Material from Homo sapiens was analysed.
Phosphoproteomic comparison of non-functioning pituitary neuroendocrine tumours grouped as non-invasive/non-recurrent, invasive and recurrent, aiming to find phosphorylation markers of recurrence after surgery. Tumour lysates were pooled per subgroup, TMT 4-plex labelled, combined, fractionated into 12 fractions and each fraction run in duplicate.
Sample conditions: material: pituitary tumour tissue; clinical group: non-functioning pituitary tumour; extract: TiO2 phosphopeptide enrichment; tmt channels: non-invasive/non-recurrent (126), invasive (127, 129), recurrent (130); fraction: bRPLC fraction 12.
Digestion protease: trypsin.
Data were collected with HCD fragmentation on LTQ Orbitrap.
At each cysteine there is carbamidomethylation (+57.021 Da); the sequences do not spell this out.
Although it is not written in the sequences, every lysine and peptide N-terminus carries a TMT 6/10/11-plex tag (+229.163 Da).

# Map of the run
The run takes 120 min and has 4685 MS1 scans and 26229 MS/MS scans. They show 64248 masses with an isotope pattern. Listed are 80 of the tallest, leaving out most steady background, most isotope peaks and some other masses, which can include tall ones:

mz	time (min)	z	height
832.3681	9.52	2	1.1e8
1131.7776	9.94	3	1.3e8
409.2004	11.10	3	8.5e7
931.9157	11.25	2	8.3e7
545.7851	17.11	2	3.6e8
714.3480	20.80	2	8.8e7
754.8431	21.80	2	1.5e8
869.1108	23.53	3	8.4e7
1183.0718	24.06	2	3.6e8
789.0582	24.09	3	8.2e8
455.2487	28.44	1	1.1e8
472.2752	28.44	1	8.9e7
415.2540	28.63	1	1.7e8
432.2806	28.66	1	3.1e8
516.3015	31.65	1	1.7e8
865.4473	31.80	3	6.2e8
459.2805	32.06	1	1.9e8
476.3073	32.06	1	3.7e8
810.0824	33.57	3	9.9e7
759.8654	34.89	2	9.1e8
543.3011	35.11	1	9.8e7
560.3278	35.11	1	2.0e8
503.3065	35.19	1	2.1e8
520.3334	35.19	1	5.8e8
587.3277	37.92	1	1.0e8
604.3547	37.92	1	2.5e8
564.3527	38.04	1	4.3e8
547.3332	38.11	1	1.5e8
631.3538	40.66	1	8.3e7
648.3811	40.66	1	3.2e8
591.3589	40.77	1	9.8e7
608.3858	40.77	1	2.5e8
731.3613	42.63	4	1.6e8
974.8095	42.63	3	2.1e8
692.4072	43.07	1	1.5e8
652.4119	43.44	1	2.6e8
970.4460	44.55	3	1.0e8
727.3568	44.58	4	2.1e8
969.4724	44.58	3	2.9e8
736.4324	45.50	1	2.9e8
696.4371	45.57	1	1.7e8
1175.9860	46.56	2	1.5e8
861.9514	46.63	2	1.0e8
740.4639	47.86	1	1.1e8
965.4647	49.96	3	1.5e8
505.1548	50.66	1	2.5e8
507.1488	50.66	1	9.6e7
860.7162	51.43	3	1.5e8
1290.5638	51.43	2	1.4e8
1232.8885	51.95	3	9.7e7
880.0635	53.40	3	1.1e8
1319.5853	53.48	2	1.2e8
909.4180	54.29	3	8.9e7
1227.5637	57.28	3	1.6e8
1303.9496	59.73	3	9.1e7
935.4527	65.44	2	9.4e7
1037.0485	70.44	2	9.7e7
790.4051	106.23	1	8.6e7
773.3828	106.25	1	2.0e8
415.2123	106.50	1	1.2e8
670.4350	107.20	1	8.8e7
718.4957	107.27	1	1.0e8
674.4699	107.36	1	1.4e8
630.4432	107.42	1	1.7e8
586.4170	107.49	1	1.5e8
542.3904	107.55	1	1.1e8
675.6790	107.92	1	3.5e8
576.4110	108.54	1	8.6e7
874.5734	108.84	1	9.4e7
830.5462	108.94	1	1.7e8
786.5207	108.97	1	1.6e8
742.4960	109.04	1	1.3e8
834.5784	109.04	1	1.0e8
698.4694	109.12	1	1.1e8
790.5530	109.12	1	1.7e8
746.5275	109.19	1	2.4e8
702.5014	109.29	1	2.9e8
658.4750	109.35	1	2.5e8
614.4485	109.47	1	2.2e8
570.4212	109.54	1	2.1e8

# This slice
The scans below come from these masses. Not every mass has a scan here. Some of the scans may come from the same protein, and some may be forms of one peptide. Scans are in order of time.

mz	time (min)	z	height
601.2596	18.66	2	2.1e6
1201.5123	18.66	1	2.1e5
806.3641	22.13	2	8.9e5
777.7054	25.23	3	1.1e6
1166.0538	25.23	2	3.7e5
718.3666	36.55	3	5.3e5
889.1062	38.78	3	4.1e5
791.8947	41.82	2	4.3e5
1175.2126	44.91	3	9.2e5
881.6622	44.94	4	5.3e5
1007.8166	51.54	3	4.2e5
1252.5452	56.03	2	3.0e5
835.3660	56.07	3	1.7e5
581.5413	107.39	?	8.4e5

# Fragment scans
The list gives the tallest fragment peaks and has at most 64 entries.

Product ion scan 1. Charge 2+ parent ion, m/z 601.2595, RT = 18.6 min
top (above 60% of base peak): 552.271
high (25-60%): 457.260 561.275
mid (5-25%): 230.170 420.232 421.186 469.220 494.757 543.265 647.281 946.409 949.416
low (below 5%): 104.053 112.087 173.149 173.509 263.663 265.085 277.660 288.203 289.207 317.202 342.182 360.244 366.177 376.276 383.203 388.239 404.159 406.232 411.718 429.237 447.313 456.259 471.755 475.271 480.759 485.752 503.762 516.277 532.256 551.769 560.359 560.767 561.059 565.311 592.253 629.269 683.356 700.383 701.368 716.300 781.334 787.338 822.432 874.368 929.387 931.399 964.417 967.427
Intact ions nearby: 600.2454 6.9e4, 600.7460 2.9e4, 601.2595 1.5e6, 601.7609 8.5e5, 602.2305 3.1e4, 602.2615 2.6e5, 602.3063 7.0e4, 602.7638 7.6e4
Annotation: 265.085 [y2]; 421.186 [y3]; 647.281 [y5]; 317.202 [b1]; 388.239 [b2]; 781.334 [b5]; 469.220 [b6²⁺]; 404.159 [y3-NH3]; 629.269 [y5-H2O]; 716.300 [y6-H3PO4]; 787.338 [y7-H3PO4]; 457.260 [b3-H3PO4]; 683.356 [b5-H3PO4]; 420.232 [b6-H3PO4²⁺]; 485.752 [b7-H3PO4²⁺]; 289.207 [a1]; 360.244 [a2]; 552.271 [prec-H3PO4²⁺]; 592.253 [prec-H2O²⁺]; 383.203 [internal PER]; 104.053 [imm. M]; 112.087 [imm. R-NH3]; 230.170 [tag ion]
Putative IDs:
  SAS[Phospho]PERMD - confident

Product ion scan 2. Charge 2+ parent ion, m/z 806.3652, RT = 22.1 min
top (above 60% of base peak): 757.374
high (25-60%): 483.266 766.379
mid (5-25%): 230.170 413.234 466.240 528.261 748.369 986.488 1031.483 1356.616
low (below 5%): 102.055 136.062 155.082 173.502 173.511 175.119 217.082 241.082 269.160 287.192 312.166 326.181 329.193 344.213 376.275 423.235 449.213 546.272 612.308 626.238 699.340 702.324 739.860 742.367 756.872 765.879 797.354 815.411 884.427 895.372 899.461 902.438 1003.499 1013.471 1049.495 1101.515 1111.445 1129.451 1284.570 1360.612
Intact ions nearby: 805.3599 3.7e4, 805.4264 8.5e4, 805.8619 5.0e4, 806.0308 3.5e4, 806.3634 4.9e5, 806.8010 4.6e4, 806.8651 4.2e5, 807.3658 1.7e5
Annotation: 175.119 [y1]; 329.193 [y3]; 483.266 [y5]; 612.308 [y6]; 699.340 [y7]; 899.461 [y9]; 986.488 [y10]; 1101.515 [y11]; 287.192 [b1]; 344.213 [b2]; 626.238 [b4]; 1129.451 [b9]; 312.166 [y3-NH3]; 466.240 [y5-NH3]; 413.234 [b3-H3PO4]; 528.261 [b4-H3PO4]; 702.324 [b6-H3PO4]; 815.411 [b7-H3PO4]; 895.372 [b7-H2O]; 902.438 [b8-H3PO4]; 1031.483 [b9-H3PO4]; 1111.445 [b9-H2O]; 757.374 [prec-H3PO4²⁺]; 797.354 [prec-H2O²⁺]; 155.082 [internal PG]; 217.082 [internal SE]; 102.055 [imm. E]; 230.170 [tag ion]
Putative IDs:
  GGS[Phospho]DSSLSEPGPGR - confident

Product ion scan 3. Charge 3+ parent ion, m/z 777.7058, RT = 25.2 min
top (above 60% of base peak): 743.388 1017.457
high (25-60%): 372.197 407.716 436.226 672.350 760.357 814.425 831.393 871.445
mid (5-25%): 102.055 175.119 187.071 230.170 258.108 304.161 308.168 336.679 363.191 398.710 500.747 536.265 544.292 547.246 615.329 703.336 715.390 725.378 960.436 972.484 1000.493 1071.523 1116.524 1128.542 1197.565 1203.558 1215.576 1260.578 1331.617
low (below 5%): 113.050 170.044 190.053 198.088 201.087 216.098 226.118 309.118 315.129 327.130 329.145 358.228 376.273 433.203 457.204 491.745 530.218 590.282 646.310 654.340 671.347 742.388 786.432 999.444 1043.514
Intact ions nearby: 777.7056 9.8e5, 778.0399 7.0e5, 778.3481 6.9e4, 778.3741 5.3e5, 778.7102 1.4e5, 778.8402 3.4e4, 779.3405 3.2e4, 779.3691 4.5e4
Annotation: 175.119 [y1]; 304.161 [y2]; 433.203 [y3]; 547.246 [y4]; 646.310 [y5]; 703.336 [y6]; 760.357 [y7]; 831.393 [y8]; 960.436 [y9]; 1017.457 [y10]; 1116.524 [y11]; 1203.558 [y12]; 1260.578 [y13]; 1331.617 [y14]; 358.228 [b2]; 544.292 [b4]; 615.329 [b5]; 672.350 [b6]; 743.388 [b7]; 814.425 [b8]; 871.445 [b9]; 1000.493 [b10]; 1071.523 [b11]; 1128.542 [b12]; 1215.576 [b13]; 530.218 [y4-NH3]; 999.444 [y10-H2O]; 654.340 [b6-H2O]; 725.378 [b7-H2O]; 1197.565 [b13-H2O]; 715.390 [a7]; 786.432 [a8]; 187.071 [internal GE]; 198.088 [internal AGS-H2O]; 201.087 [internal EA]; 216.098 [internal AGS]; 258.108 [internal AGE]; 315.129 [internal GEAG]; 329.145 [internal AGEA]; 102.055 [imm. E]; 230.170 [tag ion]
Putative IDs:
  GAGEAGAAGEAGSVGEAGGVNEER - confident

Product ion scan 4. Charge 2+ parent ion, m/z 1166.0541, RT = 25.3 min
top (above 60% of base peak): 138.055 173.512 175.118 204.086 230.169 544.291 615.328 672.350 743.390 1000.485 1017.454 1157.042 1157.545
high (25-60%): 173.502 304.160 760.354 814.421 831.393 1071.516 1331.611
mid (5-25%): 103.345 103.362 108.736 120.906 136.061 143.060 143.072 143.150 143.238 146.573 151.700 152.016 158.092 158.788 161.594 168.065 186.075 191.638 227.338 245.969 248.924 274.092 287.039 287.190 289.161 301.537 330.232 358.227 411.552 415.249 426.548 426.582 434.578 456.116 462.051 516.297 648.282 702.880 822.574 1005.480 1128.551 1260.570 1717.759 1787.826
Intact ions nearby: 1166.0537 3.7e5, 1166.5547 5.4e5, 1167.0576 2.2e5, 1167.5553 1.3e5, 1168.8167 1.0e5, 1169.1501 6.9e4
The same neutral mass as scan 3, in a different charge state and at about the same time. Recurring here: scan 3's b12, y1, y2, y7, y8, y10, y13 and y14.
Annotation: 175.118 [y1]; 304.160 [y2]; 760.354 [y7]; 831.393 [y8]; 1017.454 [y10]; 1260.570 [y13]; 1331.611 [y14]; 1787.826 [y20]; 287.190 [b1]; 358.227 [b2]; 415.249 [b3]; 544.291 [b4]; 615.328 [b5]; 672.350 [b6]; 743.390 [b7]; 814.421 [b8]; 1000.485 [b10]; 1071.516 [b11]; 1128.551 [b12]; 158.092 [y1-NH3]; 330.232 [a2]; 516.297 [a4]; 1157.042 [prec-H2O²⁺]; 1157.545 [prec-NH3²⁺]; 230.169 [tag ion]
Putative IDs:
  GAGEAGAAGEAGSVGEAGGVNEER - confident

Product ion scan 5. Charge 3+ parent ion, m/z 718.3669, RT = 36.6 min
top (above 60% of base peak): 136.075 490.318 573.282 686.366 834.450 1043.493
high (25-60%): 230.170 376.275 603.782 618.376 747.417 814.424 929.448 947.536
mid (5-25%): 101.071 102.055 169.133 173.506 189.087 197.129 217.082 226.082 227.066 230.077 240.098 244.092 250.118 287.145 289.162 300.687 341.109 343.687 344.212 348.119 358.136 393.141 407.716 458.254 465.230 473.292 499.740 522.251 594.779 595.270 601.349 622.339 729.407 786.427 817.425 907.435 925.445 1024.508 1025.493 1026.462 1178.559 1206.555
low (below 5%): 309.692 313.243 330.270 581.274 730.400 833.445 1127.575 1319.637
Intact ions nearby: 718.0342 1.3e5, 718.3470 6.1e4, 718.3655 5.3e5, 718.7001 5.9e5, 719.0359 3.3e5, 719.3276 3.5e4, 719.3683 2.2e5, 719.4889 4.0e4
Annotation: 376.275 [y1]; 490.318 [y2]; 618.376 [y3]; 309.692 [y3²⁺]; 747.417 [y4]; 834.450 [y5]; 947.536 [y6]; 344.212 [b1]; 458.254 [b2]; 573.282 [b3]; 686.366 [b4]; 814.424 [b5]; 929.448 [b6]; 1043.493 [b7]; 1206.555 [b8]; 1319.637 [b9]; 473.292 [y2-NH3]; 601.349 [y3-NH3]; 729.407 [y4-H2O]; 817.425 [y5-NH3]; 1026.462 [b7-NH3]; 786.427 [a5]; 1178.559 [a8]; 189.087 [internal SE-CO]; 217.082 [internal SE]; 230.077 [internal ND]; 244.092 [internal QD]; 358.136 [internal QDN]; 393.141 [internal DNY]; 101.071 [imm. Q]; 102.055 [imm. E]; 136.075 [imm. Y]; 230.170 [tag ion]
Putative IDs:
  NNDLQDNYLSEQNK - confident

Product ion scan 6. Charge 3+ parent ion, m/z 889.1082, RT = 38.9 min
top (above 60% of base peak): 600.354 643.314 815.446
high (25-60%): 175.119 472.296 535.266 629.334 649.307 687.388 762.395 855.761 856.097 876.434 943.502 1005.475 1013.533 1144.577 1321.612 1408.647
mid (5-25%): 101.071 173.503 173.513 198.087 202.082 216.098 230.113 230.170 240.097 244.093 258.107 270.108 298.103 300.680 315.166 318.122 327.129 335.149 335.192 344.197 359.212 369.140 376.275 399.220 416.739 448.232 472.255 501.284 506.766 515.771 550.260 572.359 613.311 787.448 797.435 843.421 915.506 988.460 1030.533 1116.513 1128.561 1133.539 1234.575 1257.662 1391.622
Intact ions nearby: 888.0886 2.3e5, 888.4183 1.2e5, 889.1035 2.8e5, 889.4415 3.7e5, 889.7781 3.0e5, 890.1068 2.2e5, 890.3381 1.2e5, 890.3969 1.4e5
Annotation: 175.119 [y1]; 335.149 [y2]; 448.232 [y3]; 535.266 [y4]; 649.307 [y5]; 762.395 [y6]; 876.434 [y7]; 1005.475 [y8]; 1133.539 [y9]; 1234.575 [y10]; 1321.612 [y11]; 1408.647 [y12]; 359.212 [b1]; 472.296 [b2]; 600.354 [b3]; 687.388 [b4]; 815.446 [b5]; 943.502 [b6]; 1030.533 [b7]; 1144.577 [b8]; 1257.662 [b9]; 318.122 [y2-NH3]; 1116.513 [y9-NH3]; 1391.622 [y12-NH3]; 797.435 [b5-H2O]; 572.359 [a3]; 787.448 [a5]; 915.506 [a6]; 198.087 [internal QS-H2O]; 202.082 [internal SN]; 216.098 [internal QS]; 230.113 [internal TQ]; 240.097 [internal QE-H2O]; 244.093 [internal EN]; 258.107 [internal QE]; 315.166 [internal SNI]; 101.071 [imm. Q]; 230.170 [tag ion]
Putative IDs:
  ELQSQQSNISSTQENLNSLCR - confident

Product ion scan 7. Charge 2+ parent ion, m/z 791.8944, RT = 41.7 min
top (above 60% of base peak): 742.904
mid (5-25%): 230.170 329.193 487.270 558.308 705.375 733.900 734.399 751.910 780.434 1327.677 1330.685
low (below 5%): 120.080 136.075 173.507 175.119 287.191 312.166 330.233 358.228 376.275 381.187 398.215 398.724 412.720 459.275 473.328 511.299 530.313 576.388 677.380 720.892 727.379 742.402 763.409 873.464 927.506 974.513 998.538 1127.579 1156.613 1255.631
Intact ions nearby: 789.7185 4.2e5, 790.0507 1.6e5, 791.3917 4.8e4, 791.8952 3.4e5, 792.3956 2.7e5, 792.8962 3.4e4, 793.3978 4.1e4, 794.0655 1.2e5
Annotation: 175.119 [y1]; 329.193 [y3]; 287.191 [b1]; 358.228 [b2]; 487.270 [b3]; 558.308 [b4]; 705.375 [b5]; 873.464 [b7]; 974.513 [b8]; 312.166 [y3-NH3]; 398.215 [y4-H3PO4]; 511.299 [y5-H3PO4]; 780.434 [y8-H3PO4]; 927.506 [y9-H3PO4]; 998.538 [y10-H3PO4]; 1127.579 [y11-H3PO4]; 1156.613 [b10-H3PO4]; 330.233 [a2]; 459.275 [a3]; 530.313 [a4]; 677.380 [a5]; 742.904 [prec-H3PO4²⁺]; 120.080 [imm. F]; 230.170 [tag ion]
Putative IDs:
  GAEAFPATLS[Phospho]PGR - confident

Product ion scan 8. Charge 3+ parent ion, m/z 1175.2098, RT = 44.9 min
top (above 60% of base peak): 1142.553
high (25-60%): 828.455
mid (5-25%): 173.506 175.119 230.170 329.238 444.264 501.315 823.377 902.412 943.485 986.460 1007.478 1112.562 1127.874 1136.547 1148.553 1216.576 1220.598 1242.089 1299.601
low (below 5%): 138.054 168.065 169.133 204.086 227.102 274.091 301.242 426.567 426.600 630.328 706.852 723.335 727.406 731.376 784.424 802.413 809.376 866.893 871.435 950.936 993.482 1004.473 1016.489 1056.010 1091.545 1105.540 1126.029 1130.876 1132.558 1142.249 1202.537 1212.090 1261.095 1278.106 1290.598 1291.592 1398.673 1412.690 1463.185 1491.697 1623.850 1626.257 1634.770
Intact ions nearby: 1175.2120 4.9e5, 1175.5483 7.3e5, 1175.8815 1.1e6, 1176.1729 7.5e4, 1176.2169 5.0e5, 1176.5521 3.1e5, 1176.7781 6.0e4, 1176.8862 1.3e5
Annotation: 175.119 [y1]; 501.315 [y4]; 727.406 [y6]; 828.455 [y7]; 943.485 [y8]; 1216.576 [y11]; 1412.690 [y13]; 706.852 [y13²⁺]; 1112.562 [y21²⁺]; 1220.598 [y23²⁺]; 1278.106 [y24²⁺]; 329.238 [b1]; 444.264 [b2]; 630.328 [b4]; 731.376 [b5]; 802.413 [b6]; 1212.090 [y23-NH3²⁺]; 1491.697 [y29-H3PO4²⁺]; 871.435 [b7-H3PO4]; 986.460 [b8-H3PO4]; 1202.537 [b10-H3PO4]; 723.335 [b12-H3PO4²⁺]; 823.377 [b14-H3PO4²⁺]; 866.893 [b15-H3PO4²⁺]; 902.412 [b16-H3PO4²⁺]; 950.936 [b17-H3PO4²⁺]; 1007.478 [b18-H3PO4²⁺]; 1056.010 [b19-H3PO4²⁺]; 1105.540 [b20-H3PO4²⁺]; 1242.089 [b23-H3PO4²⁺]; 1299.601 [b24-H3PO4²⁺]; 1463.185 [b27-H3PO4²⁺]; 1626.257 [b30-H3PO4²⁺]; 301.242 [a1]; 1142.553 [prec-H3PO4³⁺]; 227.102 [internal PE]; 230.170 [tag ion]
Putative IDs:
  VDGETAS[Phospho]DSESRAESAPLPVSADDTPEVLNR - fairly confident
  VDGETASDS[Phospho]ESRAESAPLPVSADDTPEVLNR - doubtful
The site of the modification is ambiguous.

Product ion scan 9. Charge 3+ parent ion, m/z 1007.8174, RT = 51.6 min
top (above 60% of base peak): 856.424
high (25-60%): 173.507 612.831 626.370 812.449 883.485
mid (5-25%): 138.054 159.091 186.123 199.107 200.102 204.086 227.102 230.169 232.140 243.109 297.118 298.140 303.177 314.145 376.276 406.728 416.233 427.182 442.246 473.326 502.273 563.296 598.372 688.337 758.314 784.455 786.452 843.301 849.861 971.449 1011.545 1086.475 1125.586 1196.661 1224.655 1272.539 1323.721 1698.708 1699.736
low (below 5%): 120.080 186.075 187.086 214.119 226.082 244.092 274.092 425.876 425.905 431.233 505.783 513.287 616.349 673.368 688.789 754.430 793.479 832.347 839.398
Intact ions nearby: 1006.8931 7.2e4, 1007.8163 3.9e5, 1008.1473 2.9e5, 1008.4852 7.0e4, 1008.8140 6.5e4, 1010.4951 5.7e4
Annotation: 232.140 [y2]; 303.177 [y3]; 431.233 [y4]; 502.273 [y5]; 688.337 [y7]; 856.424 [y9]; 971.449 [y10]; 1086.475 [y11]; 1272.539 [y13]; 1698.708 [y17]; 849.861 [y17²⁺]; 416.233 [b2]; 513.287 [b3]; 626.370 [b4]; 812.449 [b5]; 883.485 [b6]; 1011.545 [b7]; 1125.586 [b8]; 1224.655 [b9]; 1323.721 [b10]; 839.398 [y9-NH3]; 598.372 [a4]; 784.455 [a5]; 1196.661 [a9]; 186.123 [internal NV-CO]; 199.107 [internal EP-CO]; 200.102 [internal AQ]; 214.119 [internal NV]; 227.102 [internal EP]; 243.109 [internal QN]; 298.140 [internal PEA]; 314.145 [internal AQN]; 427.182 [internal PEAE]; 159.091 [imm. W]; 230.169 [tag ion]
Putative IDs:
  GEPLWAQNVVPEAEGEDDPAGEAQAGR - confident

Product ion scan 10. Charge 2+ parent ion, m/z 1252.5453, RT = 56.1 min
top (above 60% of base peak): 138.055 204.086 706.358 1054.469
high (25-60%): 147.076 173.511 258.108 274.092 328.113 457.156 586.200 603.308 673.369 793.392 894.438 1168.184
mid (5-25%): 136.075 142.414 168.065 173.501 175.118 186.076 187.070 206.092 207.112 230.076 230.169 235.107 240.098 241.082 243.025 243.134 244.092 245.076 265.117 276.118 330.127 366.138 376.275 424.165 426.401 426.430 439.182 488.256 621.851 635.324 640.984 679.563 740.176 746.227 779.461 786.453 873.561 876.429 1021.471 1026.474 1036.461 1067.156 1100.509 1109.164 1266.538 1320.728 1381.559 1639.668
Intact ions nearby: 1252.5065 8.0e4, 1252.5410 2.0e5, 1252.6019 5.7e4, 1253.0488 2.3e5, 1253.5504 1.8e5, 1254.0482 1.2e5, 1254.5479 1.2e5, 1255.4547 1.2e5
Annotation: 147.076 [y1]; 276.118 [y2]; 439.182 [y3]; 488.256 [b2]; 635.324 [b3]; 706.358 [b4]; 793.392 [b5]; 894.438 [b6]; 1054.469 [b7]; 1266.538 [b9]; 1381.559 [b10]; 1639.668 [b12]; 258.108 [y2-H2O]; 876.429 [b6-H2O]; 1036.461 [b7-H2O]; 1026.474 [a7]; 328.113 [internal PDD]; 457.156 [internal PDDE]; 586.200 [internal PDDEE]; 136.075 [imm. Y]; 230.169 [tag ion]
Putative IDs:
  EEFASTCPDDEEIELAYEQ - confident

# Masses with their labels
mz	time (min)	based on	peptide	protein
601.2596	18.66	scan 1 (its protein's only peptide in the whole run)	SAS[Phospho]PERMD	SRSF7 (rests on one peptide)
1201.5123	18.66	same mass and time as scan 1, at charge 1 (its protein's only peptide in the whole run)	SAS[Phospho]PERMD	SRSF7 (rests on one peptide)
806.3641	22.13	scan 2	GGS[Phospho]DSSLSEPGPGR	SYNE1
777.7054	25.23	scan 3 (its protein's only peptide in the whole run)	GAGEAGAAGEAGSVGEAGGVNEER	PNMA6F (rests on one peptide)
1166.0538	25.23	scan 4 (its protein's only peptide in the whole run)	GAGEAGAAGEAGSVGEAGGVNEER	PNMA6F (rests on one peptide)
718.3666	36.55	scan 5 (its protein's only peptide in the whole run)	NNDLQDNYLSEQNK	LUZP1 (rests on one peptide)
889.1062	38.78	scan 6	ELQSQQSNISSTQENLNSLCR	SYNE1
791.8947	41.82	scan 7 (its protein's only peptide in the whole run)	GAEAFPATLS[Phospho]PGR	AATK (rests on one peptide)
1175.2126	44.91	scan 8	VDGETAS[Phospho]DSESRAESAPLPVSADDTPEVLNR (site uncertain)	CDS2
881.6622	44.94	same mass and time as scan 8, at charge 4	VDGETAS[Phospho]DSESRAESAPLPVSADDTPEVLNR (site uncertain)	CDS2
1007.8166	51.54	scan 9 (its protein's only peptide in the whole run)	GEPLWAQNVVPEAEGEDDPAGEAQAGR	RCCD1 (rests on one peptide)
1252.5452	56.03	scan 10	EEFASTCPDDEEIELAYEQ	CLIC1
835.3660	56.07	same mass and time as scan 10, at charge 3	EEFASTCPDDEEIELAYEQ	CLIC1
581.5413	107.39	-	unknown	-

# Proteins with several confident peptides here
- Scans 2 and 6: 2 peptides of Nesprin-1 (SYNE1, Q8NF91). These scans cover residues 2348-2368 and 8722-8735 of its 8797 residues.